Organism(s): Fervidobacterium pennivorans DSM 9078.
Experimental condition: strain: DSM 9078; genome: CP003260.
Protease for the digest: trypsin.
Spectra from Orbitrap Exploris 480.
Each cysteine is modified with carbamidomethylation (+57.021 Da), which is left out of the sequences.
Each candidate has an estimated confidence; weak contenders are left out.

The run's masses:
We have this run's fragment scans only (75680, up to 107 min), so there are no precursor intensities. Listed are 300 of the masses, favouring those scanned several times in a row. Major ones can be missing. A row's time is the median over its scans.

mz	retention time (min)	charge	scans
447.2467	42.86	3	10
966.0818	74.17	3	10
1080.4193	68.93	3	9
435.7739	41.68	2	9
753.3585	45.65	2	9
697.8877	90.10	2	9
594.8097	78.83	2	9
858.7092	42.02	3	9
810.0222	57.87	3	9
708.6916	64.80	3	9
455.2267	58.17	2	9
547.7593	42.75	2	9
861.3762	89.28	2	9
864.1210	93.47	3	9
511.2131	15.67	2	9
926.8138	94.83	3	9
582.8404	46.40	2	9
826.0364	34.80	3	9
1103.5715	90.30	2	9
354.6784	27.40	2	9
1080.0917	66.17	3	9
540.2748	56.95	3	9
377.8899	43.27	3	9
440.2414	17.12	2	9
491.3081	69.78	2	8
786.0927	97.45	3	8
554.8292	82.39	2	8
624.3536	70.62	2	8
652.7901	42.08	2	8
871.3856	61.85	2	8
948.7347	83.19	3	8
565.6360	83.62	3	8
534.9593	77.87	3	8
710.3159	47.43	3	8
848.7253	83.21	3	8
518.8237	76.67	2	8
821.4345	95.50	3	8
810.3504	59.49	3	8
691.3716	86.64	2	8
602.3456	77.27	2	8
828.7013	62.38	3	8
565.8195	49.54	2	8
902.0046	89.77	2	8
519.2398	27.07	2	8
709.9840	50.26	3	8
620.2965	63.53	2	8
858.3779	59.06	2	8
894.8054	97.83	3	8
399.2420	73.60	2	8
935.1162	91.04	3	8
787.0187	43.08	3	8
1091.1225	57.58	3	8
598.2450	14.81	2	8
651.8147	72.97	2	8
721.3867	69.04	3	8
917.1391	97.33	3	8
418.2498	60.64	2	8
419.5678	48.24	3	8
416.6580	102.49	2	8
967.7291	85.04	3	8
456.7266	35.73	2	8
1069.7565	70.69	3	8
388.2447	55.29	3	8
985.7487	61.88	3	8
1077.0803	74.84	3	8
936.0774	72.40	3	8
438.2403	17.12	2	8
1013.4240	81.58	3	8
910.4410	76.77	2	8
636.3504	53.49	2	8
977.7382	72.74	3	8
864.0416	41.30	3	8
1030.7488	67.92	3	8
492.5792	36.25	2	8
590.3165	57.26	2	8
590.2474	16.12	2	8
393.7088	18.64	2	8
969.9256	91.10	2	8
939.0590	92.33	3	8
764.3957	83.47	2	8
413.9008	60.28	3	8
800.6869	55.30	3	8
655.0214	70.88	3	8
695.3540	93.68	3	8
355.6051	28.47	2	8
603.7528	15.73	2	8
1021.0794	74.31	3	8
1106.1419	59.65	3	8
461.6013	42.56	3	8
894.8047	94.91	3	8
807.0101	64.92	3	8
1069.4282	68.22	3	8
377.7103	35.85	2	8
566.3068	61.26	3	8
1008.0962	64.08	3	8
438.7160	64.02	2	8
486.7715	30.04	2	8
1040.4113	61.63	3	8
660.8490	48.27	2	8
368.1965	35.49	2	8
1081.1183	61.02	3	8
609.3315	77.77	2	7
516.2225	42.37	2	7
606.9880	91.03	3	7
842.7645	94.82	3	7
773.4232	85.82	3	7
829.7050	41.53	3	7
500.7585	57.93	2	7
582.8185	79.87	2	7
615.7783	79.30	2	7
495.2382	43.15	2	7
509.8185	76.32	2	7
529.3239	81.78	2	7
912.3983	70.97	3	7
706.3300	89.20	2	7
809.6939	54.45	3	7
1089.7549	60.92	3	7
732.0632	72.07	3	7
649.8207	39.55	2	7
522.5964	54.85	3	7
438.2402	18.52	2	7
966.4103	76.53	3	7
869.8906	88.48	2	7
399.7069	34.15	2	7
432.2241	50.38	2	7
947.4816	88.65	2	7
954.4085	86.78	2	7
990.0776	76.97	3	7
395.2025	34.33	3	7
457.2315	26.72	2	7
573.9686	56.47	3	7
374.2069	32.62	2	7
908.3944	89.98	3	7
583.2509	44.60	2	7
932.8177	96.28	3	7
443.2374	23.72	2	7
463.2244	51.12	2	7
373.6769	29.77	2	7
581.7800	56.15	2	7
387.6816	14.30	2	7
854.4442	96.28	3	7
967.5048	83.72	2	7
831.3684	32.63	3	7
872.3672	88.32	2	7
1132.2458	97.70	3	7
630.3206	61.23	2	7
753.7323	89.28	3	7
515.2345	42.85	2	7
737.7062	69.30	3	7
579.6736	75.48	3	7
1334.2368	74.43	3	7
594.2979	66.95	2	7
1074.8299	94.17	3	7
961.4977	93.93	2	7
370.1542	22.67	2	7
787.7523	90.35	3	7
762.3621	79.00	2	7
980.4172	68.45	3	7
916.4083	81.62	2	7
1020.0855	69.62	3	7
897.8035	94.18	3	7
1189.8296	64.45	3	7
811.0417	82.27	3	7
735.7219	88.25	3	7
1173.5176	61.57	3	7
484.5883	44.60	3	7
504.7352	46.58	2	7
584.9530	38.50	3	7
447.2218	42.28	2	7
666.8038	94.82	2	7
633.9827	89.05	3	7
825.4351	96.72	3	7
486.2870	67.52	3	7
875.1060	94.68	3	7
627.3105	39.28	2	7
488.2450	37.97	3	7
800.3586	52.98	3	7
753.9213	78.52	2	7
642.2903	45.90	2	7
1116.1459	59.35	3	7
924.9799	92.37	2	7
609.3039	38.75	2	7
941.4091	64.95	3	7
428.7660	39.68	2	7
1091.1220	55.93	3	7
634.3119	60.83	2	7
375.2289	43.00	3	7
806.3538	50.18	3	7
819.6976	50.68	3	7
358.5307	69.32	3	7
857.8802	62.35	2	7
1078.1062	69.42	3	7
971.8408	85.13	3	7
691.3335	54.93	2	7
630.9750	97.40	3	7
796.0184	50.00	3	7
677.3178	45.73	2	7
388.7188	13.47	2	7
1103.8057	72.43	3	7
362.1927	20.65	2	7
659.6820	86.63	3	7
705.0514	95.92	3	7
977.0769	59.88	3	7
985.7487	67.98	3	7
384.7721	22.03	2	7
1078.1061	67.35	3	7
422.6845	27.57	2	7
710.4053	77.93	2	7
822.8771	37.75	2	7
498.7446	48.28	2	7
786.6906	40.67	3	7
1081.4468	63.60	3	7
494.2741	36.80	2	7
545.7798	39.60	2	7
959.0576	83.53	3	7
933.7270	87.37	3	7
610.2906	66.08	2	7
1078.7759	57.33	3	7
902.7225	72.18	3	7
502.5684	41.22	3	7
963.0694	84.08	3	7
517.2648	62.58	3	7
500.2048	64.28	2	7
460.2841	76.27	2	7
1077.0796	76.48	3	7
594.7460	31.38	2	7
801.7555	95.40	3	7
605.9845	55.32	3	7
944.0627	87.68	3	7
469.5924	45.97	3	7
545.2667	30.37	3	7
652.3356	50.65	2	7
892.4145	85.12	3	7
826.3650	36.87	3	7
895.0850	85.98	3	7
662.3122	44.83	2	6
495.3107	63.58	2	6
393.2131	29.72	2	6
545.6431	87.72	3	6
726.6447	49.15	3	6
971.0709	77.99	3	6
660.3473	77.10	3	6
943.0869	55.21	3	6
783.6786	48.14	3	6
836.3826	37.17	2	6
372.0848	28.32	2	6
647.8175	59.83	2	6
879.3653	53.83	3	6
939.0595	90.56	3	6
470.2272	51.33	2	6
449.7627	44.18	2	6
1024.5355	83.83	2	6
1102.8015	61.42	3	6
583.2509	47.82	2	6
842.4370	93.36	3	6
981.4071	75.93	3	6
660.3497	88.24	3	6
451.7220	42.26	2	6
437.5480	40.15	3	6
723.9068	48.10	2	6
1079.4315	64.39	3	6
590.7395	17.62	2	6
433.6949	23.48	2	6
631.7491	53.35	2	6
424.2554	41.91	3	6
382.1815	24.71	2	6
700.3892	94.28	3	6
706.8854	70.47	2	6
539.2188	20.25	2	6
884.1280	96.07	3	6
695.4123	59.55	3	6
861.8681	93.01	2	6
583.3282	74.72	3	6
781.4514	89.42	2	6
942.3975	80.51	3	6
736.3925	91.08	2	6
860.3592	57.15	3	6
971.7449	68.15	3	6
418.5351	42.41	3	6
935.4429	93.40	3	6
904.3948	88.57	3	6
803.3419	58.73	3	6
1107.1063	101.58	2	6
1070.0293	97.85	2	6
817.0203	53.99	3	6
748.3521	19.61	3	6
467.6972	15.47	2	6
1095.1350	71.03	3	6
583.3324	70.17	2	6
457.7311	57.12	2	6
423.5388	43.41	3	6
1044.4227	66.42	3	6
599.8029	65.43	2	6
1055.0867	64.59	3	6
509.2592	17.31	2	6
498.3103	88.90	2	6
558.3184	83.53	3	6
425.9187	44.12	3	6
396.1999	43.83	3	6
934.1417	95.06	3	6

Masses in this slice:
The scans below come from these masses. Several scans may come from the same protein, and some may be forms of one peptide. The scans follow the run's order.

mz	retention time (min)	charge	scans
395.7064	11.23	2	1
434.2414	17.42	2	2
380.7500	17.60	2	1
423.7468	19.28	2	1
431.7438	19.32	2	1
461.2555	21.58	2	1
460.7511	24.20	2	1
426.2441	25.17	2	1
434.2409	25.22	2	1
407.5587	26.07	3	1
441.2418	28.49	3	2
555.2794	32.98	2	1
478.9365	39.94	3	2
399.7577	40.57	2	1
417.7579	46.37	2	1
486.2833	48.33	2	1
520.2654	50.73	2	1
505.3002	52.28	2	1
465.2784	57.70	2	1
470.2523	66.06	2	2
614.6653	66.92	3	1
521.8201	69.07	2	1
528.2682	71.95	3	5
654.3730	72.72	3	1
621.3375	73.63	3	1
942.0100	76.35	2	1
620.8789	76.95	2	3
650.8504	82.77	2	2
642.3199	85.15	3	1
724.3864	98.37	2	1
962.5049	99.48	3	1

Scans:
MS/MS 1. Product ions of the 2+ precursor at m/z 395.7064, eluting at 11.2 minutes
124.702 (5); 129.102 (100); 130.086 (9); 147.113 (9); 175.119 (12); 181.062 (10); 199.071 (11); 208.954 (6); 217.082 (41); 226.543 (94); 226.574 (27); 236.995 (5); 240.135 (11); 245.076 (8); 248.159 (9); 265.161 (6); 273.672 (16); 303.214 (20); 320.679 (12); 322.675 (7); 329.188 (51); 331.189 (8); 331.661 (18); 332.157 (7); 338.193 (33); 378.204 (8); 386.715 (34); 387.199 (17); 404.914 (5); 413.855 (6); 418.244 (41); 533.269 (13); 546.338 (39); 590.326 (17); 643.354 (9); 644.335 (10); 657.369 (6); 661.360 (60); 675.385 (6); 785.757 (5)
Best hit: EDAATKR, probability 75%
Source protein: CRISPR system single-strand-specific deoxyribonuclease Cas10/Csm1 (subtype III-A) (cas10, A0A7V4KCA6), if the peptide is right
Matched peaks:
m/z 175.119: y1
m/z 303.214: y2
m/z 546.338: y5
m/z 273.672: y5^2
m/z 661.360: y6
m/z 331.189: y6^2
m/z 245.076: b2
m/z 265.161: y5-17^2
m/z 643.354: y6-18
m/z 644.335: y6-17
m/z 322.675: y6-17^2
m/z 217.082: a2
m/z 387.199: precursor-17^2

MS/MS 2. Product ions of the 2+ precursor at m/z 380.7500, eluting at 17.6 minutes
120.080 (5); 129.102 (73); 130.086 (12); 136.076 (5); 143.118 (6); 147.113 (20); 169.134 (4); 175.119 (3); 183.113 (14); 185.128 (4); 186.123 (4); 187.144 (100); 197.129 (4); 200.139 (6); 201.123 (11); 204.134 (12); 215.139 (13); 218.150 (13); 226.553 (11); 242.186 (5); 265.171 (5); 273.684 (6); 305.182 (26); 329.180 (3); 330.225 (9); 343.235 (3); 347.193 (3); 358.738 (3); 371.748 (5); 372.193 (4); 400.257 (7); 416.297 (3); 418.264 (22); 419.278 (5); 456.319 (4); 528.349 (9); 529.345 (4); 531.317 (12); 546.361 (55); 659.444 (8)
Best hit: TLKLTGK, probability 95%
Source protein: 5'-nucleotidase/2',3'-cyclic phosphodiesterase-like hydrolase (Ferpe_1001, H9UC67)
Matched peaks:
m/z 147.113: y1
m/z 204.134: y2
m/z 305.182: y3
m/z 418.264: y4
m/z 546.361: y5
m/z 273.684: y5^2
m/z 659.444: y6
m/z 330.225: y6^2
m/z 215.139: b2
m/z 343.235: b3
m/z 456.319: b4
m/z 129.102: y1-18
m/z 130.086: y1-17
m/z 186.123: y2-18
m/z 400.257: y4-18
m/z 201.123: y4-17^2
m/z 528.349: y5-18
m/z 265.171: y5-17^2
m/z 197.129: b2-18
m/z 187.144: a2
m/z 371.748: precursor-18^2
m/z 242.186: internal-LK

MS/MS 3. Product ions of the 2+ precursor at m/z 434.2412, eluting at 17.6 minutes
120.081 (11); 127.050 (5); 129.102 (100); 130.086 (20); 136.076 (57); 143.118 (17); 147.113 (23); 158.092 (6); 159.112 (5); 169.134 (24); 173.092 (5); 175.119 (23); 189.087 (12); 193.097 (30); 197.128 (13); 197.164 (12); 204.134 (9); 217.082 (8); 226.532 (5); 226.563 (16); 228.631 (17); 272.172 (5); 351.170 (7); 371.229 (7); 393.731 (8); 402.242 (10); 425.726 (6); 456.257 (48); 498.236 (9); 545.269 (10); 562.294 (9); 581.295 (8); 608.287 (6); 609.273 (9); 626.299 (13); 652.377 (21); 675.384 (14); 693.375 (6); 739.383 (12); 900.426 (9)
Best hit: KIQFM(ox)GK, probability 99%
Source protein: 5'-nucleotidase/2',3'-cyclic phosphodiesterase-like hydrolase (Ferpe_1001, H9UC67)
Matched peaks:
m/z 147.113: y1
m/z 204.134: y2
m/z 351.170: y3
m/z 498.236: y4
m/z 626.299: y5
m/z 739.383: y6
m/z 129.102: y1-18
m/z 130.086: y1-17
m/z 609.273: y5-17
m/z 675.384: y6-64
m/z 402.242: precursor-64^2
m/z 425.726: precursor-17^2
m/z 120.081: Imm-F

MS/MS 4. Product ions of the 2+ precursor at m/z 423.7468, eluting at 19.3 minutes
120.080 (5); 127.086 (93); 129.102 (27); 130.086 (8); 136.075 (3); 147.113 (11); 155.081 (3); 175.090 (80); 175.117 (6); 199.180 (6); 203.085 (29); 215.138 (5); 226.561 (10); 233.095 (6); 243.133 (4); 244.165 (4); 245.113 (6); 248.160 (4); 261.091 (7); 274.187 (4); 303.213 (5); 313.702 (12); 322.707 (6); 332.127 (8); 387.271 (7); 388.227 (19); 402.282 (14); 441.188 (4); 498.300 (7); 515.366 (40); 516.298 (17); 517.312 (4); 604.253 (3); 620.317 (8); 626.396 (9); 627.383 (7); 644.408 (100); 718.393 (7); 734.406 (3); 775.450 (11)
Best hit: AMELVRK, probability 99%
Source protein: EDD domain protein, DegV family (Ferpe_0892, H9UBW1)
Matched peaks:
m/z 147.113: y1
m/z 303.213: y2
m/z 402.282: y3
m/z 515.366: y4
m/z 644.408: y5
m/z 322.707: y5^2
m/z 775.450: y6
m/z 388.227: y6^2
m/z 203.085: b2
m/z 332.127: b3
m/z 129.102: y1-18
m/z 130.086: y1-17
m/z 626.396: y5-18
m/z 627.383: y5-17
m/z 313.702: y5-18^2
m/z 175.090: a2
m/z 215.138: internal-EL-28
m/z 233.095: internal-ME-28
m/z 243.133: internal-EL
m/z 261.091: internal-ME
m/z 498.300: internal-ELVR

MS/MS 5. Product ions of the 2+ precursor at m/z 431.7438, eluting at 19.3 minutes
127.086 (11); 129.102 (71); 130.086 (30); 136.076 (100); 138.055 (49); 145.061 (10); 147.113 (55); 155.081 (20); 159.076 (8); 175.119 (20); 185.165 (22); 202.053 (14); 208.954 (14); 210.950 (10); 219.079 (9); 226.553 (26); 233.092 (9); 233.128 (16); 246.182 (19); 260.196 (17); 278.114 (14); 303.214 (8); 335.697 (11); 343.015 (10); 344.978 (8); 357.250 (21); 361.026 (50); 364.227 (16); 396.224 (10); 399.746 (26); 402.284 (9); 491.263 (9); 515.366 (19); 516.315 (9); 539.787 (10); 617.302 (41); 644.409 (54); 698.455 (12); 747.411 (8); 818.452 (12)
Relative to scan 4, this peptide measures about 15.99 Da heavier. Shared peaks include scan 4's y1, y2, y3, y4 and y5. Shifted by that mass, divided by the ion's charge: scan 4's b2 to 219.079, y6^2 to 396.224.
Best hit: AM(ox)ELVRK, probability 99%
Source protein: EDD domain protein, DegV family (Ferpe_0892, H9UBW1)
Matched peaks:
m/z 147.113: y1
m/z 303.214: y2
m/z 402.284: y3
m/z 515.366: y4
m/z 644.409: y5
m/z 396.224: y6^2
m/z 219.079: b2
m/z 129.102: y1-18
m/z 130.086: y1-17
m/z 364.227: y6-64^2
m/z 155.081: b2-64
m/z 399.746: precursor-64^2

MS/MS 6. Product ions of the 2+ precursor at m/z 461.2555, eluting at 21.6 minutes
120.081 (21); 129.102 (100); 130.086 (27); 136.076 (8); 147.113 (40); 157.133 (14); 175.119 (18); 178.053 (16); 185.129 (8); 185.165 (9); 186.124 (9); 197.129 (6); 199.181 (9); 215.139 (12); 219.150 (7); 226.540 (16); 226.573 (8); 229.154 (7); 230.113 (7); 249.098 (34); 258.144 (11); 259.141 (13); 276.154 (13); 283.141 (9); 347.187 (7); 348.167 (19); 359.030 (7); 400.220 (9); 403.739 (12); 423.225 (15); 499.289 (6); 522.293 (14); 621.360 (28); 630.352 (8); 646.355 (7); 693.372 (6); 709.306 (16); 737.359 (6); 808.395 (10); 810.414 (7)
Best hit: DGKVVFEK, probability 95%
Source protein: 5'-nucleotidase/2',3'-cyclic phosphodiesterase-like hydrolase (Ferpe_1001, H9UC67)
Matched peaks:
m/z 147.113: y1
m/z 276.154: y2
m/z 423.225: y3
m/z 522.293: y4
m/z 621.360: y5
m/z 403.739: y7^2
m/z 400.220: b4
m/z 499.289: b5
m/z 646.355: b6
m/z 129.102: y1-18
m/z 130.086: y1-17
m/z 258.144: y2-18
m/z 283.141: b3-18
m/z 120.081: Imm-F

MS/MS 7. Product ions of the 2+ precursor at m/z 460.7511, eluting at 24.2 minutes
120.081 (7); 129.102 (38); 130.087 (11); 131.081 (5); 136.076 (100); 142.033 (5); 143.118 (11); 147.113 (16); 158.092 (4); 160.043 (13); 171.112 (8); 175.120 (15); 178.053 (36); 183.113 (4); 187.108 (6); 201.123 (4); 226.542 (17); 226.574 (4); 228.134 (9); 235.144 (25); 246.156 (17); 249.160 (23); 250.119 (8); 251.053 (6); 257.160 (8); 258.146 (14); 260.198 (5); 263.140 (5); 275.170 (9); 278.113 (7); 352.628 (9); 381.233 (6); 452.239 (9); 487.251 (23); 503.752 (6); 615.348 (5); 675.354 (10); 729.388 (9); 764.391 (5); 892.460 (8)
Best hit: RELFEAR, probability 30%
Source protein: 5'-nucleotidase/2',3'-cyclic phosphodiesterase-like hydrolase (Ferpe_1001, H9UC67), if the peptide is right
Matched peaks:
m/z 175.120: y1
m/z 246.156: y2
m/z 764.391: y6
m/z 675.354: b5
m/z 158.092: y1-17
m/z 452.239: precursor-17^2
m/z 120.081: Imm-F

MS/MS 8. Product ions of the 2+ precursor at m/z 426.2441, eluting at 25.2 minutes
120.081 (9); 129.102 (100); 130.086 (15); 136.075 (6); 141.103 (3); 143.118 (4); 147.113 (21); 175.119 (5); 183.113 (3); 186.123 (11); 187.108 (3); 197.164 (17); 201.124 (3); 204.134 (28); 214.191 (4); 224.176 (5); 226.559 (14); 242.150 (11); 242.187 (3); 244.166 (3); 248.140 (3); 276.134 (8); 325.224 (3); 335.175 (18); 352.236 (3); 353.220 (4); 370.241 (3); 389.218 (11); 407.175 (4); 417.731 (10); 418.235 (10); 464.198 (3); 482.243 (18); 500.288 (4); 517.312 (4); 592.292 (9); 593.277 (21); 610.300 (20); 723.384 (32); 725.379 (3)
Against scan 3, this peptide measures about 15.99 Da lighter. Shared peaks include scan 3's y1 and y2. Shifted by that mass: scan 3's y3 to 335.175, y4 to 482.243, y5 to 610.300, y6 to 723.384.
Best hit: KIQFMGK, probability 99%
Source protein: 5'-nucleotidase/2',3'-cyclic phosphodiesterase-like hydrolase (Ferpe_1001, H9UC67)
Matched peaks:
m/z 147.113: y1
m/z 204.134: y2
m/z 335.175: y3
m/z 482.243: y4
m/z 610.300: y5
m/z 723.384: y6
m/z 242.187: b2
m/z 370.241: b3
m/z 517.312: b4
m/z 129.102: y1-18
m/z 130.086: y1-17
m/z 186.123: y2-18
m/z 187.108: y2-17
m/z 593.277: y5-17
m/z 224.176: b2-18
m/z 352.236: b3-18
m/z 353.220: b3-17
m/z 500.288: b4-17
m/z 214.191: a2
m/z 417.731: precursor-17^2
m/z 242.150: internal-IQ
m/z 248.140: internal-QF-28
m/z 276.134: internal-QF
m/z 389.218: internal-IQF
m/z 407.175: internal-QFM
m/z 464.198: internal-QFMG
m/z 120.081: Imm-F
m/z 418.235: precursor-17^2+i

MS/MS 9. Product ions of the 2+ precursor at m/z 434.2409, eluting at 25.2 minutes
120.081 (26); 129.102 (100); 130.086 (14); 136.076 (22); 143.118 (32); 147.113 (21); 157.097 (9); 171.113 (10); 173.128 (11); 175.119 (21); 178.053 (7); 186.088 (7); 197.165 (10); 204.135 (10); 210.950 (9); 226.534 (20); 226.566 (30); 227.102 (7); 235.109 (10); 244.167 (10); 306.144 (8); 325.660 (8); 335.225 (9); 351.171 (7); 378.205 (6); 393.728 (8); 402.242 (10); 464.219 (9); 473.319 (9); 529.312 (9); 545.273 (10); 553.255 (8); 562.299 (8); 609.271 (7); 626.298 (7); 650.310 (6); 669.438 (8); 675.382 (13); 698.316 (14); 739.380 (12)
The same precursor as scan 3, but 8 min later. The peaks in common include scan 3's y1, y2, y3, y5 and y6.
Best hit: KIQFM(ox)GK, probability 99%
Source protein: 5'-nucleotidase/2',3'-cyclic phosphodiesterase-like hydrolase (Ferpe_1001, H9UC67)
Matched peaks:
m/z 147.113: y1
m/z 204.135: y2
m/z 351.171: y3
m/z 626.298: y5
m/z 739.380: y6
m/z 129.102: y1-18
m/z 130.086: y1-17
m/z 562.299: y5-64
m/z 609.271: y5-17
m/z 675.382: y6-64
m/z 402.242: precursor-64^2
m/z 120.081: Imm-F

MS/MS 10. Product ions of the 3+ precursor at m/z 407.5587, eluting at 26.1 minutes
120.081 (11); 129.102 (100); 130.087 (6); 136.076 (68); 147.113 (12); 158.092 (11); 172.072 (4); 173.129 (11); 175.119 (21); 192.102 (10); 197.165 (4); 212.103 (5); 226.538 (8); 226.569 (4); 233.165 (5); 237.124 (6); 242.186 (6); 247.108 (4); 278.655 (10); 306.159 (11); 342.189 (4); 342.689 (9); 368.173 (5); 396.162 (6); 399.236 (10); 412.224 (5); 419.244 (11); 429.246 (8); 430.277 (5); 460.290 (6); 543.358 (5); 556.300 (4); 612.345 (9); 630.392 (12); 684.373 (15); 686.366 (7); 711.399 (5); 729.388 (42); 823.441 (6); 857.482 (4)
Best hit: YTVKPGDTLAR, probability 70%
Source protein: 5'-nucleotidase/2',3'-cyclic phosphodiesterase-like hydrolase (Ferpe_1001, H9UC67), if the peptide is right
Matched peaks:
m/z 175.119: y1
m/z 460.290: y4
m/z 729.388: y7
m/z 857.482: y8
m/z 429.246: y8^2
m/z 158.092: y1-17
m/z 247.108: b2-18
m/z 237.124: a2
m/z 136.076: Imm-Y

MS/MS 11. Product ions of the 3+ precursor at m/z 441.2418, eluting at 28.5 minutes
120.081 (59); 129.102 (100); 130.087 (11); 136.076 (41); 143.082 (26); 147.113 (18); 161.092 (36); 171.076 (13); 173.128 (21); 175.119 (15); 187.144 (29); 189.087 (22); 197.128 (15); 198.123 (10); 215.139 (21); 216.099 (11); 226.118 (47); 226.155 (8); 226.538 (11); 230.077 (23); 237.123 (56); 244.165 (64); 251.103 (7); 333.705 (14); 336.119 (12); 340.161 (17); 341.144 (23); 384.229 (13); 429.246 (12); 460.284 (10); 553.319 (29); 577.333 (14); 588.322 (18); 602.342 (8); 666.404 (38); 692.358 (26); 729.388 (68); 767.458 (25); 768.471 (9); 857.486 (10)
Best hit: TYTVKPGDTLAR, probability 75%
Source protein: 5'-nucleotidase/2',3'-cyclic phosphodiesterase-like hydrolase (Ferpe_1001, H9UC67), if the peptide is right
Matched peaks:
m/z 175.119: y1
m/z 460.284: y4
m/z 729.388: y7
m/z 857.486: y8
m/z 429.246: y8^2
m/z 237.123: a2
m/z 136.076: Imm-Y

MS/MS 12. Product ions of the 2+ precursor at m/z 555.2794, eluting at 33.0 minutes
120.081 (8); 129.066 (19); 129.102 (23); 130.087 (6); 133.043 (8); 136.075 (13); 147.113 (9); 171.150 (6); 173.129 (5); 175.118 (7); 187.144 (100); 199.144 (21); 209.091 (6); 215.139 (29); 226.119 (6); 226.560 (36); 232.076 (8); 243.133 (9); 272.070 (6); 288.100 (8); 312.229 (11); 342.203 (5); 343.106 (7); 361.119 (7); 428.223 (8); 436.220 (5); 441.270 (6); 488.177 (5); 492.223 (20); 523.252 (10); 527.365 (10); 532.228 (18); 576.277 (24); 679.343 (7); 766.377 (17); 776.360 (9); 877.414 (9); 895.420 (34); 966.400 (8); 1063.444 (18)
Best hit: TLESGVSSMAK, probability 99%
Source protein: EDD domain protein, DegV family (Ferpe_0892, H9UBW1)
Matched peaks:
m/z 147.113: y1
m/z 436.220: y4
m/z 523.252: y5
m/z 679.343: y7
m/z 766.377: y8
m/z 895.420: y9
m/z 215.139: b2
m/z 129.102: y1-18
m/z 130.087: y1-17
m/z 877.414: y9-18
m/z 187.144: a2

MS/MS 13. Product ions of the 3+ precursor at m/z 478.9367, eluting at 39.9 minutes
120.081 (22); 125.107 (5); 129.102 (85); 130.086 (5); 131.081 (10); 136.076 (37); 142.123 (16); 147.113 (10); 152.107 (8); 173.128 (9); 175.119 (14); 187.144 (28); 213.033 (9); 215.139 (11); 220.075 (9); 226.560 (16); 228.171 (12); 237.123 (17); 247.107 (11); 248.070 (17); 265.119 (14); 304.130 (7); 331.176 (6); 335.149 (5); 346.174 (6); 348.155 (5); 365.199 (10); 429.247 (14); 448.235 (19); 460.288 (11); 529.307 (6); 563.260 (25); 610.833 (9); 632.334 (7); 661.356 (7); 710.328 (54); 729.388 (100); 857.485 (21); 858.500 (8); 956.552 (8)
Best hit: LTYTVKPGDTLAR, probability 99%
Source protein: 5'-nucleotidase/2',3'-cyclic phosphodiesterase-like hydrolase (Ferpe_1001, H9UC67)
Matched peaks:
m/z 175.119: y1
m/z 460.288: y4
m/z 632.334: y6
m/z 729.388: y7
m/z 365.199: y7^2
m/z 857.485: y8
m/z 429.247: y8^2
m/z 956.552: y9
m/z 529.307: y10^2
m/z 610.833: y11^2
m/z 661.356: y12^2
m/z 215.139: b2
m/z 187.144: a2
m/z 228.171: internal-VK
m/z 237.123: internal-TY-28
m/z 247.107: internal-TY-18
m/z 265.119: internal-TY
m/z 136.076: Imm-Y

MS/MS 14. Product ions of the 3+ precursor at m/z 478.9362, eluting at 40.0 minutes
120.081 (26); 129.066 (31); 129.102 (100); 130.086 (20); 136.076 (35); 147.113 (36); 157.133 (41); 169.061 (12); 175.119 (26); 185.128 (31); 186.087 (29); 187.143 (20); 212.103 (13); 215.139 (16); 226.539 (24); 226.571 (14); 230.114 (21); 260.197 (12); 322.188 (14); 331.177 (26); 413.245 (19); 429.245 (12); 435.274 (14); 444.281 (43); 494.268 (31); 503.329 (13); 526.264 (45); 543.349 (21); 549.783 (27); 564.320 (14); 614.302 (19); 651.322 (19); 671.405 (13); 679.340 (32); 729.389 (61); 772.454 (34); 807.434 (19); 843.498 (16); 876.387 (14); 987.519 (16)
The same precursor as scan 13 and at about the same time. Shared peaks include that scan's b2, y1, y7 and y8^2.
Best hit: LTYTVKPGDTLAR, probability 80%
Source protein: 5'-nucleotidase/2',3'-cyclic phosphodiesterase-like hydrolase (Ferpe_1001, H9UC67), if the peptide is right
Matched peaks:
m/z 175.119: y1
m/z 729.389: y7
m/z 429.245: y8^2
m/z 215.139: b2
m/z 187.143: a2
m/z 136.076: Imm-Y

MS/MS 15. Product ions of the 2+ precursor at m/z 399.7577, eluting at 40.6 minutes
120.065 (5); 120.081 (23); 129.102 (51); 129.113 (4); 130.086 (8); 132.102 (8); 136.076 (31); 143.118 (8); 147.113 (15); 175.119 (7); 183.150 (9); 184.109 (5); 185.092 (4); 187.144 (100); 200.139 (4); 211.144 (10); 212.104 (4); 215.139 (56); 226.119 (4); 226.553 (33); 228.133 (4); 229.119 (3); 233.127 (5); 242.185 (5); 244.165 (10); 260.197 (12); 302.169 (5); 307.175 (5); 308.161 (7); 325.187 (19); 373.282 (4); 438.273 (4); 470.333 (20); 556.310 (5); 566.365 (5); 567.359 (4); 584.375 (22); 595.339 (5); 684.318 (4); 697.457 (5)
Best hit: TLNPIIK, probability 99%
Source protein: 5'-nucleotidase/2',3'-cyclic phosphodiesterase-like hydrolase (Ferpe_1001, H9UC67)
Matched peaks:
m/z 147.113: y1
m/z 260.197: y2
m/z 373.282: y3
m/z 470.333: y4
m/z 584.375: y5
m/z 697.457: y6
m/z 215.139: b2
m/z 129.102: y1-18
m/z 130.086: y1-17
m/z 242.185: y2-18
m/z 187.144: a2
m/z 183.150: internal-PI-28
m/z 184.109: internal-NP-28
m/z 200.139: internal-LN-28
m/z 211.144: internal-PI
m/z 212.104: internal-NP
m/z 228.133: internal-LN
m/z 325.187: internal-LNP
m/z 438.273: internal-LNPI

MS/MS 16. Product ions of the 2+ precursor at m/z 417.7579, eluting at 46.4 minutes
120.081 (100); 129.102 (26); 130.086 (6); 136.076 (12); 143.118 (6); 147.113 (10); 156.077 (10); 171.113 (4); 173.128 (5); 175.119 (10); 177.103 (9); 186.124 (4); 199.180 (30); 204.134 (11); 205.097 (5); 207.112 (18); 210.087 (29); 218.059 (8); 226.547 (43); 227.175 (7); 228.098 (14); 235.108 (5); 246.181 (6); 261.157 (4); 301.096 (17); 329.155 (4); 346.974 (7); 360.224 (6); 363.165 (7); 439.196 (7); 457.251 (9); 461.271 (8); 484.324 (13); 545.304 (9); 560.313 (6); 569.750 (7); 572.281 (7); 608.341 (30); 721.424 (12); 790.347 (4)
Best hit: ILFSQVK, probability 95%
Source protein: 5'-nucleotidase/2',3'-cyclic phosphodiesterase-like hydrolase (Ferpe_1001, H9UC67)
Matched peaks:
m/z 147.113: y1
m/z 246.181: y2
m/z 608.341: y5
m/z 721.424: y6
m/z 227.175: b2
m/z 461.271: b4
m/z 129.102: y1-18
m/z 130.086: y1-17
m/z 199.180: a2
m/z 363.165: internal-FSQ
m/z 120.081: Imm-F

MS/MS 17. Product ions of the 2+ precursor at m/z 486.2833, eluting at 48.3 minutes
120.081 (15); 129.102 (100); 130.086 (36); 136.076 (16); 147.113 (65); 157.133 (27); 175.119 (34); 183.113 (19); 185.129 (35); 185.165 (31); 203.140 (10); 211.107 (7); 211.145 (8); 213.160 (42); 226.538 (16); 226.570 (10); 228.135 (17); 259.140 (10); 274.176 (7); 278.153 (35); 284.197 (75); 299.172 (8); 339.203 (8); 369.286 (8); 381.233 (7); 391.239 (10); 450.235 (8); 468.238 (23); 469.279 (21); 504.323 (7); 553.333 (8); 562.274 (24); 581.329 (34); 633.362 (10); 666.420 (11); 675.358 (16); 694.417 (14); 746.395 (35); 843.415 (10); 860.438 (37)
Best hit: (pyro)-QVKEIIMK, probability 99%
Source protein: 5'-nucleotidase/2',3'-cyclic phosphodiesterase-like hydrolase (Ferpe_1001, H9UC67)
Matched peaks:
m/z 147.113: y1
m/z 278.153: y2
m/z 391.239: y3
m/z 504.323: y4
m/z 633.362: y5
m/z 381.233: y6^2
m/z 211.107: b2
m/z 339.203: b3
m/z 581.329: b5
m/z 694.417: b6
m/z 129.102: y1-18
m/z 130.086: y1-17
m/z 450.235: b4-18
m/z 183.113: a2
m/z 553.333: a5
m/z 666.420: a6

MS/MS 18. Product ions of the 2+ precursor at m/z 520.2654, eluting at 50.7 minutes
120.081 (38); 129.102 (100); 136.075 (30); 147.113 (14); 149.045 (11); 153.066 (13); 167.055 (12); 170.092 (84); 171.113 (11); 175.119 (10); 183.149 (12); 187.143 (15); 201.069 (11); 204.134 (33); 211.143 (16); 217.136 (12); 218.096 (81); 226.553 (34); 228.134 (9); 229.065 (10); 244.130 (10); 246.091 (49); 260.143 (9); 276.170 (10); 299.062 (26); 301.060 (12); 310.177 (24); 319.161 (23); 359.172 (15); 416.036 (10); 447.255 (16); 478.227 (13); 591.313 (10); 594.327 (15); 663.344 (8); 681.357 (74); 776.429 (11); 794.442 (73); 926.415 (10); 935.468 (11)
Best hit: NMLSFKDGK, probability 99%
Source protein: 5'-nucleotidase/2',3'-cyclic phosphodiesterase-like hydrolase (Ferpe_1001, H9UC67)
Matched peaks:
m/z 147.113: y1
m/z 204.134: y2
m/z 319.161: y3
m/z 447.255: y4
m/z 594.327: y5
m/z 681.357: y6
m/z 794.442: y7
m/z 246.091: b2
m/z 359.172: b3
m/z 129.102: y1-18
m/z 663.344: y6-18
m/z 776.429: y7-18
m/z 229.065: b2-17
m/z 218.096: a2
m/z 244.130: internal-KD
m/z 276.170: internal-FK
m/z 478.227: internal-SFKD
m/z 120.081: Imm-F

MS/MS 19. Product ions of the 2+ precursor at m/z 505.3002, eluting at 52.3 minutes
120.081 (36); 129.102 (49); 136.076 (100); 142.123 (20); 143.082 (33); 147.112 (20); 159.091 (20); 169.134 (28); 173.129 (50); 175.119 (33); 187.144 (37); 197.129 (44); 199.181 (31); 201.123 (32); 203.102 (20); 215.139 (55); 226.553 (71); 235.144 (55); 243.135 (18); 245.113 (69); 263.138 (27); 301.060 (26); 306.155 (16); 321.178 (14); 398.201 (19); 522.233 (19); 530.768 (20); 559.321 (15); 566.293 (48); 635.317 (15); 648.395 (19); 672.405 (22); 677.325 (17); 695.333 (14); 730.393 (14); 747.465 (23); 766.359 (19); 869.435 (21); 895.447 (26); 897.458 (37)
Best hit: VYVITISSK, probability 50%; alternatively VYVLTISSK, probability 50%
I/L variants: identical fragment masses.
Source protein: EDD domain protein, DegV family (Ferpe_0892, H9UBW1)
Matched peaks under the best match:
m/z 147.112: y1
m/z 321.178: y3
m/z 648.395: y6
m/z 747.465: y7
m/z 263.138: b2
m/z 129.102: y1-18
m/z 235.144: a2
m/z 136.076: Imm-Y

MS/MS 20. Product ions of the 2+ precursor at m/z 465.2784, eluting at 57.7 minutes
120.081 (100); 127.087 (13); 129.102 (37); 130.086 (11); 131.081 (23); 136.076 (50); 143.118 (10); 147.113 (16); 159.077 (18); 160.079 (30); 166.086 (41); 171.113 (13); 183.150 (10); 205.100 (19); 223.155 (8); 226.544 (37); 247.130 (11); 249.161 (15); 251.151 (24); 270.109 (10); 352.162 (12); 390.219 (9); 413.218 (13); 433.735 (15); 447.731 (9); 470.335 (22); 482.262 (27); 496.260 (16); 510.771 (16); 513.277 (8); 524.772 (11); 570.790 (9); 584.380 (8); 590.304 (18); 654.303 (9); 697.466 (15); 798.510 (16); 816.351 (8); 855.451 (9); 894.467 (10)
Relative to scan 15, the neutral mass is about 131.04 Da heavier. Shared peaks include that scan's y1, y4, y5 and y6.
Best hit: MTLNPIIK, probability 90%
Source protein: 5'-nucleotidase/2',3'-cyclic phosphodiesterase-like hydrolase (Ferpe_1001, H9UC67)
Matched peaks:
m/z 147.113: y1
m/z 470.335: y4
m/z 584.380: y5
m/z 697.466: y6
m/z 798.510: y7
m/z 129.102: y1-18
m/z 130.086: y1-17
m/z 205.100: a2

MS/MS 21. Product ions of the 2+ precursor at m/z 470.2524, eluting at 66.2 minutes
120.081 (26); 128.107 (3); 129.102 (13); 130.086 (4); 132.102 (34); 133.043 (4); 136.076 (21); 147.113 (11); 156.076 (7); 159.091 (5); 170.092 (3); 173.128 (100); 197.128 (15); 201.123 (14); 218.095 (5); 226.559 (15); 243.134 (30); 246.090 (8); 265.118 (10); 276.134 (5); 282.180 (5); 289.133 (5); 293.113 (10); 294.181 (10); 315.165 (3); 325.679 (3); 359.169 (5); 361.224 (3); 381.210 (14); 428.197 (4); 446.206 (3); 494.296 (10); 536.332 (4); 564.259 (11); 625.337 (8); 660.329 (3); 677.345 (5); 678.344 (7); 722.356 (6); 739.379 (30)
Best hit: SLNMLSFK, probability 99%
Source protein: 5'-nucleotidase/2',3'-cyclic phosphodiesterase-like hydrolase (Ferpe_1001, H9UC67)
Matched peaks:
m/z 147.113: y1
m/z 294.181: y2
m/z 381.210: y3
m/z 494.296: y4
m/z 625.337: y5
m/z 739.379: y6
m/z 201.123: b2
m/z 315.165: b3
m/z 446.206: b4
m/z 129.102: y1-18
m/z 130.086: y1-17
m/z 722.356: y6-17
m/z 428.197: b4-18
m/z 173.128: a2
m/z 218.095: internal-NM-28
m/z 246.090: internal-NM
m/z 120.081: Imm-F

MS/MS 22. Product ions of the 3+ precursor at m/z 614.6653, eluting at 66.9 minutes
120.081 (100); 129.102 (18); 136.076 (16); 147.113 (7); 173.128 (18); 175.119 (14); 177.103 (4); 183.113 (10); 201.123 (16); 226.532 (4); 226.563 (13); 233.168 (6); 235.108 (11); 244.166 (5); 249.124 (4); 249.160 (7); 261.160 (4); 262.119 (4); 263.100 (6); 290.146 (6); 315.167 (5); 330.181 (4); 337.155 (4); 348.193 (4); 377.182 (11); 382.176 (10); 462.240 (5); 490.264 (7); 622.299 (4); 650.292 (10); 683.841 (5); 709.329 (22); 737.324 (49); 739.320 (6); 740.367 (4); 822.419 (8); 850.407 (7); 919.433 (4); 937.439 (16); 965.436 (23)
Relative to scan 21, this peptide measures about 902.48 Da heavier. The peaks in common include that scan's b2, b3 and y1.
Best hit: SLNMLSFKDGKVVFEK, probability 60%
Source protein: 5'-nucleotidase/2',3'-cyclic phosphodiesterase-like hydrolase (Ferpe_1001, H9UC67), if the peptide is right
Matched peaks:
m/z 147.113: y1
m/z 201.123: b2
m/z 315.167: b3
m/z 129.102: y1-18
m/z 183.113: b2-18
m/z 173.128: a2
m/z 330.181: internal-LSF-18
m/z 348.193: internal-LSF
m/z 120.081: Imm-F

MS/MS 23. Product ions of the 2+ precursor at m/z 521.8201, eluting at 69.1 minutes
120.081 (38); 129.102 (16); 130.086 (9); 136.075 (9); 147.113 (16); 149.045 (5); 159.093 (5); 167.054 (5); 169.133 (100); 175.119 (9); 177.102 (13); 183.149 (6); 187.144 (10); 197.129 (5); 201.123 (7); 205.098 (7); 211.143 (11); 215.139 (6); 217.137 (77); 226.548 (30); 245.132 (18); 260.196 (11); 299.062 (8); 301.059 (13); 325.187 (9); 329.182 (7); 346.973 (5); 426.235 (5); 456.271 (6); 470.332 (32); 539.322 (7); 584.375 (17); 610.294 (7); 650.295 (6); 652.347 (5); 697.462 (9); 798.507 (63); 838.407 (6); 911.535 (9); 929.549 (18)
Relative to scan 20, this peptide measures about 113.08 Da heavier. Shared peaks include that scan's y1, y4, y5, y6 and y7.
Best hit: LMTLNPIIK, probability 99%
Source protein: 5'-nucleotidase/2',3'-cyclic phosphodiesterase-like hydrolase (Ferpe_1001, H9UC67)
Matched peaks:
m/z 147.113: y1
m/z 260.196: y2
m/z 470.332: y4
m/z 584.375: y5
m/z 697.462: y6
m/z 798.507: y7
m/z 929.549: y8
m/z 245.132: b2
m/z 129.102: y1-18
m/z 130.086: y1-17
m/z 911.535: y8-18
m/z 456.271: y8-18^2
m/z 652.347: b6-18
m/z 217.137: a2
m/z 183.149: internal-PI-28
m/z 187.144: internal-TL-28
m/z 197.129: internal-TL-18
m/z 211.143: internal-PI
m/z 215.139: internal-TL
m/z 325.187: internal-LNP
m/z 329.182: internal-TLN
m/z 426.235: internal-TLNP

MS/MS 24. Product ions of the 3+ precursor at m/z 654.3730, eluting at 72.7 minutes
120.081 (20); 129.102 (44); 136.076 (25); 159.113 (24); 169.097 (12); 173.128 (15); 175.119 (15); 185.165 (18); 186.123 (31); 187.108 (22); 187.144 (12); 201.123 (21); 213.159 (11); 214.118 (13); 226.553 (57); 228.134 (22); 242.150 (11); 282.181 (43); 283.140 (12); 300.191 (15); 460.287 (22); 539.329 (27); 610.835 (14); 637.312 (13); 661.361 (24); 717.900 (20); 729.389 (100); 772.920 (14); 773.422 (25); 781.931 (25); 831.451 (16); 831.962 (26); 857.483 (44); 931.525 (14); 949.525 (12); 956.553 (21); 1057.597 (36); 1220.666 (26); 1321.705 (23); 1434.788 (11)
Compared with scan 13, this peptide measures about 526.31 Da heavier. The peaks in common include scan 13's y1, y4, y7, y8, y9, y11^2 and y12^2.
Best hit: VSLVQLTYTVKPGDTLAR, probability 99%
Source protein: 5'-nucleotidase/2',3'-cyclic phosphodiesterase-like hydrolase (Ferpe_1001, H9UC67)
Matched peaks:
m/z 175.119: y1
m/z 460.287: y4
m/z 729.389: y7
m/z 857.483: y8
m/z 956.553: y9
m/z 1057.597: y10
m/z 1220.666: y11
m/z 610.835: y11^2
m/z 1321.705: y12
m/z 661.361: y12^2
m/z 1434.788: y13
m/z 717.900: y13^2
m/z 781.931: y14^2
m/z 931.525: y17^2
m/z 187.108: b2
m/z 300.191: b3
m/z 772.920: y14-18^2
m/z 773.422: y14-17^2
m/z 169.097: b2-18
m/z 282.181: b3-18
m/z 159.113: a2
m/z 173.128: internal-SL-28
m/z 185.165: internal-LV-28
m/z 201.123: internal-SL
m/z 213.159: internal-LV
m/z 228.134: internal-VQ
m/z 242.150: internal-QL
m/z 136.076: Imm-Y

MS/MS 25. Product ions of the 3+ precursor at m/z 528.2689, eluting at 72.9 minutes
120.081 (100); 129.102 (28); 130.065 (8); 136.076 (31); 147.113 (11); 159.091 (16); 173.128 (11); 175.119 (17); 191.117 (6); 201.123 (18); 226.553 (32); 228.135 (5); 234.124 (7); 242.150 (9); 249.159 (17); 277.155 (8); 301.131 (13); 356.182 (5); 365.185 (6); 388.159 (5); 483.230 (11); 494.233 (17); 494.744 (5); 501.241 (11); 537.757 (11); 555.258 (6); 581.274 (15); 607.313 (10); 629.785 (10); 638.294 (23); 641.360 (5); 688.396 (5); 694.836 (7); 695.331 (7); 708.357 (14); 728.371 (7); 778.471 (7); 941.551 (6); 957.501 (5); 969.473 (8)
Best hit: HYSIIGGFTIESMK, probability 99%
Source protein: EDD domain protein, DegV family (Ferpe_0892, H9UBW1)
Matched peaks:
m/z 147.113: y1
m/z 365.185: y3
m/z 494.233: y4
m/z 607.313: y5
m/z 708.357: y6
m/z 969.473: y9
m/z 301.131: b2
m/z 388.159: b3
m/z 501.241: b4
m/z 728.371: b7
m/z 129.102: y1-18
m/z 483.230: b4-18
m/z 173.128: internal-SI-28
m/z 201.123: internal-SI
m/z 228.135: internal-IGG
m/z 120.081: Imm-F
m/z 136.076: Imm-Y

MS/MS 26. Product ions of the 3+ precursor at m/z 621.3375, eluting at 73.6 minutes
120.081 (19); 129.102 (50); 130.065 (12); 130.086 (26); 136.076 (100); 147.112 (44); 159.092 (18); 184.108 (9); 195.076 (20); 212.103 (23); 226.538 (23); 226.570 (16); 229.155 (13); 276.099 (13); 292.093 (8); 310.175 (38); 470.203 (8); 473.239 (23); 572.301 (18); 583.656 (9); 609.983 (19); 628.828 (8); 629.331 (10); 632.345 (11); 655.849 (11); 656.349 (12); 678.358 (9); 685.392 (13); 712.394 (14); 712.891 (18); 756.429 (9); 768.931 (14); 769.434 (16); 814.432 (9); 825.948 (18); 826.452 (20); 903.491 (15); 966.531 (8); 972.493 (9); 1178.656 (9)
Best hit: NPNLIRPGWEIVYYK, probability 99%
Source protein: 5'-nucleotidase/2',3'-cyclic phosphodiesterase-like hydrolase (Ferpe_1001, H9UC67)
Matched peaks:
m/z 147.112: y1
m/z 310.175: y2
m/z 473.239: y3
m/z 572.301: y4
m/z 685.392: y5
m/z 814.432: y6
m/z 655.849: y10^2
m/z 712.394: y11^2
m/z 768.931: y12^2
m/z 825.948: y13^2
m/z 212.103: b2
m/z 129.102: y1-18
m/z 130.086: y1-17
m/z 195.076: b2-17
m/z 184.108: a2
m/z 470.203: internal-PGWE
m/z 136.076: Imm-Y
m/z 159.092: Imm-W
m/z 656.349: y10^2+i
m/z 712.891: y11^2+i
m/z 769.434: y12^2+i
m/z 826.452: y13^2+i

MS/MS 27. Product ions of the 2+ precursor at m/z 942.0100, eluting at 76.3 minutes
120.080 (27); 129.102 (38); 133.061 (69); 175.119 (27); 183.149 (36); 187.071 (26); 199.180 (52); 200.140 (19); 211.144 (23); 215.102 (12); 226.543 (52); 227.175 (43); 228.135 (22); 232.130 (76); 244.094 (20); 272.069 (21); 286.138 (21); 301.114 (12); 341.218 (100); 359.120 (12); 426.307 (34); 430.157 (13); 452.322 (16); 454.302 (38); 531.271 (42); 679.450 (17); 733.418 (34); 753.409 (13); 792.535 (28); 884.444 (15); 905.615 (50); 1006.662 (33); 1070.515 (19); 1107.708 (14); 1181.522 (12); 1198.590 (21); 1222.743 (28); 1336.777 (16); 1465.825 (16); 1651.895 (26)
Best hit: LLNIKPILTTDNEGEVN, probability 99%
Source protein: EDD domain protein, DegV family (Ferpe_0892, H9UBW1)
Matched peaks:
m/z 133.061: y1
m/z 232.130: y2
m/z 227.175: b2
m/z 341.218: b3
m/z 454.302: b4
m/z 679.450: b6
m/z 792.535: b7
m/z 905.615: b8
m/z 1006.662: b9
m/z 1107.708: b10
m/z 1222.743: b11
m/z 1336.777: b12
m/z 1465.825: b13
m/z 733.418: b13^2
m/z 1651.895: b15
m/z 215.102: y2-17
m/z 753.409: b14-17^2
m/z 199.180: a2
m/z 426.307: a4
m/z 183.149: internal-PI-28
m/z 187.071: internal-EG
m/z 200.140: internal-LN-28
m/z 211.144: internal-PI
m/z 228.135: internal-LN
m/z 244.094: internal-NE
m/z 286.138: internal-GEV
m/z 301.114: internal-NEG
m/z 359.120: internal-DNE
m/z 430.157: internal-NEGE
m/z 452.322: internal-IKPI

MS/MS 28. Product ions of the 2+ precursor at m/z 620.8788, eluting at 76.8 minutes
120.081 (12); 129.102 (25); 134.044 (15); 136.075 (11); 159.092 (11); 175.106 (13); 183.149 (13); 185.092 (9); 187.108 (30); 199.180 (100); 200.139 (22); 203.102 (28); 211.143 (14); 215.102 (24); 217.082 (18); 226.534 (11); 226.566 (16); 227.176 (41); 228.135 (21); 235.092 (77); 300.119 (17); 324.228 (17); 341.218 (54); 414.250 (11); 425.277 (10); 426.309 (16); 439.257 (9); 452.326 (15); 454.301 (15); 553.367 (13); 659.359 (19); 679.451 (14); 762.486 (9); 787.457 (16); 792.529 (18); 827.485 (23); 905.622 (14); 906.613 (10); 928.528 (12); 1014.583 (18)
Against scan 27, this peptide measures about 642.26 Da lighter. Recurring here: scan 27's b2, b3, b4, b6, b7 and b8.
Best hit: LLNIKPILTTD, probability 99%
Source protein: EDD domain protein, DegV family (Ferpe_0892, H9UBW1)
Matched peaks:
m/z 134.044: y1
m/z 235.092: y2
m/z 659.359: y6
m/z 787.457: y7
m/z 1014.583: y9
m/z 227.176: b2
m/z 341.218: b3
m/z 454.301: b4
m/z 679.451: b6
m/z 792.529: b7
m/z 905.622: b8
m/z 217.082: y2-18
m/z 199.180: a2
m/z 426.309: a4
m/z 183.149: internal-PI-28
m/z 185.092: internal-TT-18
m/z 200.139: internal-LN-28
m/z 203.102: internal-TT
m/z 211.143: internal-PI
m/z 228.135: internal-LN
m/z 324.228: internal-PIL
m/z 425.277: internal-PILT
m/z 452.326: internal-IKPI

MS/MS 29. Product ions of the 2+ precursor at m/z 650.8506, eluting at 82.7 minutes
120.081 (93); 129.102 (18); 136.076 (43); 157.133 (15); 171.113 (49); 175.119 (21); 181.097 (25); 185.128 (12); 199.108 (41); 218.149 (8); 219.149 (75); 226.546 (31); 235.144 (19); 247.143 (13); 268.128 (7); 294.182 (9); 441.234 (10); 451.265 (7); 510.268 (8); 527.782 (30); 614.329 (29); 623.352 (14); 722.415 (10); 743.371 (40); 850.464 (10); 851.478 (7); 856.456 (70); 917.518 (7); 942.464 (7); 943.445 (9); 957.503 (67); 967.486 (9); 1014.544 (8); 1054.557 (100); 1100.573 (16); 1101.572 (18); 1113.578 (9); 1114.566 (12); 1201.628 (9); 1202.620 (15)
Best hit: FVPTLEYLYR, probability 99%
Source protein: EDD domain protein, DegV family (Ferpe_0892, H9UBW1)
Matched peaks:
m/z 175.119: y1
m/z 451.265: y3
m/z 614.329: y4
m/z 743.371: y5
m/z 856.456: y6
m/z 957.503: y7
m/z 1054.557: y8
m/z 527.782: y8^2
m/z 247.143: b2
m/z 219.149: a2
m/z 171.113: internal-PT-28
m/z 181.097: internal-PT-18
m/z 199.108: internal-PT
m/z 441.234: internal-PTLE
m/z 120.081: Imm-F
m/z 136.076: Imm-Y

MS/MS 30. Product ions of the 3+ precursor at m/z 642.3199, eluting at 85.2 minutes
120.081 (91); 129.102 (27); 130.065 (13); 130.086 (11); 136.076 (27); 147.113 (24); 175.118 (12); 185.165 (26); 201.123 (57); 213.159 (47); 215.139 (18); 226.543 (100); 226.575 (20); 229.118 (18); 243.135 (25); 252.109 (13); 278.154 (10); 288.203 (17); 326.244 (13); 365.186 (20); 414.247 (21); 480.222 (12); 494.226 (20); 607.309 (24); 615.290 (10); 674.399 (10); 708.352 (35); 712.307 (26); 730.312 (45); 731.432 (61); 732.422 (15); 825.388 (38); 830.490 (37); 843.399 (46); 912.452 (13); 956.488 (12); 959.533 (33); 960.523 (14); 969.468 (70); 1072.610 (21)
Relative to scan 25, the neutral mass is about 342.15 Da heavier. Recurring here: that scan's y1, y3, y4, y5, y6 and y9. Shifted by that mass: that scan's b3 to 730.312 (b7 here), b4 to 843.399 (b8 here).
Best hit: DIGGHYSIIGGFTIESMK, probability 99%
Source protein: a variant or close relative of EDD domain protein, DegV family (Ferpe_0892, H9UBW1)
Matched peaks:
m/z 147.113: y1
m/z 278.154: y2
m/z 365.186: y3
m/z 494.226: y4
m/z 607.309: y5
m/z 708.352: y6
m/z 912.452: y8
m/z 969.468: y9
m/z 229.118: b2
m/z 480.222: b5
m/z 730.312: b7
m/z 843.399: b8
m/z 956.488: b9
m/z 129.102: y1-18
m/z 130.086: y1-17
m/z 712.307: b7-18
m/z 825.388: b8-18
m/z 201.123: a2
m/z 215.139: internal-TI
m/z 243.135: internal-IE
m/z 252.109: internal-GGH
m/z 120.081: Imm-F
m/z 136.076: Imm-Y

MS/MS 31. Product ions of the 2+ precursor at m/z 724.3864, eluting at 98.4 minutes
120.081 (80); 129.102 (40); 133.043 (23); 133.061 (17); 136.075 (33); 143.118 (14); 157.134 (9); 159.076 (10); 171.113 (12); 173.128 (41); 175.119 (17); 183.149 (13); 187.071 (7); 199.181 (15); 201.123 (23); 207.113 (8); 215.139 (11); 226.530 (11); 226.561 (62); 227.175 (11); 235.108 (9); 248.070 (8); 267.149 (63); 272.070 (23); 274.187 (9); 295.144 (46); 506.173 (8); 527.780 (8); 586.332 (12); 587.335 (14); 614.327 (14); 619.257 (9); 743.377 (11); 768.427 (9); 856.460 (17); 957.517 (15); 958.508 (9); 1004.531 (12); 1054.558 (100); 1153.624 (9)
Relative to scan 29, the neutral mass is about 147.07 Da heavier. Shared peaks include scan 29's y1, y4, y5, y6, y7, y8 and y8^2.
Best hit: FFVPTLEYLYR, probability 99%
Source protein: EDD domain protein, DegV family (Ferpe_0892, H9UBW1)
Matched peaks:
m/z 175.119: y1
m/z 614.327: y4
m/z 743.377: y5
m/z 856.460: y6
m/z 957.517: y7
m/z 1054.558: y8
m/z 527.780: y8^2
m/z 1153.624: y9
m/z 295.144: b2
m/z 267.149: a2
m/z 215.139: internal-TL
m/z 120.081: Imm-F
m/z 136.075: Imm-Y

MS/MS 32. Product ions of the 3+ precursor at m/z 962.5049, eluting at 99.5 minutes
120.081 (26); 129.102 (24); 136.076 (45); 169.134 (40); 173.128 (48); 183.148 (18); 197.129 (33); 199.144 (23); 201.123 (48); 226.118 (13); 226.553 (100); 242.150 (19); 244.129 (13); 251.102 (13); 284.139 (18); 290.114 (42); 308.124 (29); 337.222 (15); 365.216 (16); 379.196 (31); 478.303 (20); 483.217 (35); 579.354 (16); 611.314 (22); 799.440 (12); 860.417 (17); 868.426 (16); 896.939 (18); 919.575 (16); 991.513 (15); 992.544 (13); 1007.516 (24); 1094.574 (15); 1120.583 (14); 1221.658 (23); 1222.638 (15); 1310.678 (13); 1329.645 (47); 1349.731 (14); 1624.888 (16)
Best hit: SLVSSPWIYDLFENLEYEVVINKK, probability 60%
Source protein: 5'-nucleotidase/2',3'-cyclic phosphodiesterase-like hydrolase (Ferpe_1001, H9UC67), if the peptide is right
Matched peaks:
m/z 1624.888: y13
m/z 201.123: b2
m/z 129.102: y1-18
m/z 173.128: a2
m/z 120.081: Imm-F
m/z 136.076: Imm-Y

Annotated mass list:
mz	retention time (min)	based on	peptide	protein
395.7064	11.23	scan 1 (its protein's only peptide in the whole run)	EDAATKR (uncertain)	cas10, if the peptide is right (rests on one peptide)
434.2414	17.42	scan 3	KIQFM(ox)GK	5'-nucleotidase/2',3'-cyclic phosphodiesterase-like hydrolase (H9UC67)
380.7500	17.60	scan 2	TLKLTGK	5'-nucleotidase/2',3'-cyclic phosphodiesterase-like hydrolase (H9UC67)
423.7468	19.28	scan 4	AMELVRK	EDD domain protein, DegV family (H9UBW1)
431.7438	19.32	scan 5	AM(ox)ELVRK	EDD domain protein, DegV family (H9UBW1)
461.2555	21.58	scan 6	DGKVVFEK	5'-nucleotidase/2',3'-cyclic phosphodiesterase-like hydrolase (H9UC67)
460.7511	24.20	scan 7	RELFEAR (only a guess)	5'-nucleotidase/2',3'-cyclic phosphodiesterase-like hydrolase (H9UC67), if the peptide is right
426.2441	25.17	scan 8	KIQFMGK	5'-nucleotidase/2',3'-cyclic phosphodiesterase-like hydrolase (H9UC67)
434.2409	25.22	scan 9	KIQFM(ox)GK	5'-nucleotidase/2',3'-cyclic phosphodiesterase-like hydrolase (H9UC67)
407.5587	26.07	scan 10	YTVKPGDTLAR (uncertain)	5'-nucleotidase/2',3'-cyclic phosphodiesterase-like hydrolase (H9UC67), if the peptide is right
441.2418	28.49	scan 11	TYTVKPGDTLAR (uncertain)	5'-nucleotidase/2',3'-cyclic phosphodiesterase-like hydrolase (H9UC67), if the peptide is right
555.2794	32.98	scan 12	TLESGVSSMAK	EDD domain protein, DegV family (H9UBW1)
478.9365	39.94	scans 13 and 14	LTYTVKPGDTLAR	5'-nucleotidase/2',3'-cyclic phosphodiesterase-like hydrolase (H9UC67)
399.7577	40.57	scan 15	TLNPIIK	5'-nucleotidase/2',3'-cyclic phosphodiesterase-like hydrolase (H9UC67)
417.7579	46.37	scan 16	ILFSQVK	5'-nucleotidase/2',3'-cyclic phosphodiesterase-like hydrolase (H9UC67)
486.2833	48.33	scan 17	(pyro)-QVKEIIMK	5'-nucleotidase/2',3'-cyclic phosphodiesterase-like hydrolase (H9UC67)
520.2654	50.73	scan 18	NMLSFKDGK	5'-nucleotidase/2',3'-cyclic phosphodiesterase-like hydrolase (H9UC67)
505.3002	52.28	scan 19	VYVITISSK (I or L uncertain)	EDD domain protein, DegV family (H9UBW1)
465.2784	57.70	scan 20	MTLNPIIK	5'-nucleotidase/2',3'-cyclic phosphodiesterase-like hydrolase (H9UC67)
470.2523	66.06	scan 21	SLNMLSFK	5'-nucleotidase/2',3'-cyclic phosphodiesterase-like hydrolase (H9UC67)
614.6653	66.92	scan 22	SLNMLSFKDGKVVFEK (uncertain)	5'-nucleotidase/2',3'-cyclic phosphodiesterase-like hydrolase (H9UC67), if the peptide is right
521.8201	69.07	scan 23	LMTLNPIIK	5'-nucleotidase/2',3'-cyclic phosphodiesterase-like hydrolase (H9UC67)
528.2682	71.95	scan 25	HYSIIGGFTIESMK	EDD domain protein, DegV family (H9UBW1)
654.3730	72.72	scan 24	VSLVQLTYTVKPGDTLAR	5'-nucleotidase/2',3'-cyclic phosphodiesterase-like hydrolase (H9UC67)
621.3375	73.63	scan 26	NPNLIRPGWEIVYYK	5'-nucleotidase/2',3'-cyclic phosphodiesterase-like hydrolase (H9UC67)
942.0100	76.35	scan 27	LLNIKPILTTDNEGEVN	EDD domain protein, DegV family (H9UBW1)
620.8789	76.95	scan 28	LLNIKPILTTD	EDD domain protein, DegV family (H9UBW1)
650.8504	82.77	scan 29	FVPTLEYLYR	EDD domain protein, DegV family (H9UBW1)
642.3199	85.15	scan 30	DIGGHYSIIGGFTIESMK	a variant or close relative of EDD domain protein, DegV family (H9UBW1)
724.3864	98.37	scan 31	FFVPTLEYLYR	EDD domain protein, DegV family (H9UBW1)
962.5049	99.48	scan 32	SLVSSPWIYDLFENLEYEVVINKK (uncertain)	5'-nucleotidase/2',3'-cyclic phosphodiesterase-like hydrolase (H9UC67), if the peptide is right

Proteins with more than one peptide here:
- Scans 2, 3, 6, 8, 9, 13, 15, 16, 17, 18, 20, 21, 23, 24 and 26: 13 peptides of 5'-nucleotidase/2',3'-cyclic phosphodiesterase-like hydrolase (Ferpe_1001, H9UC67). These scans cover residues 396-426, 454-460, 499-505, 522-539 and 560-583 of its 599 residues. Scans 7, 10, 11, 14, 22 and 32 may belong here too.
- Scans 4, 5, 12, 19, 25, 27, 28, 29, 30 and 31: 9 peptides of EDD domain protein, DegV family (Ferpe_0892, H9UBW1) or of its close relatives.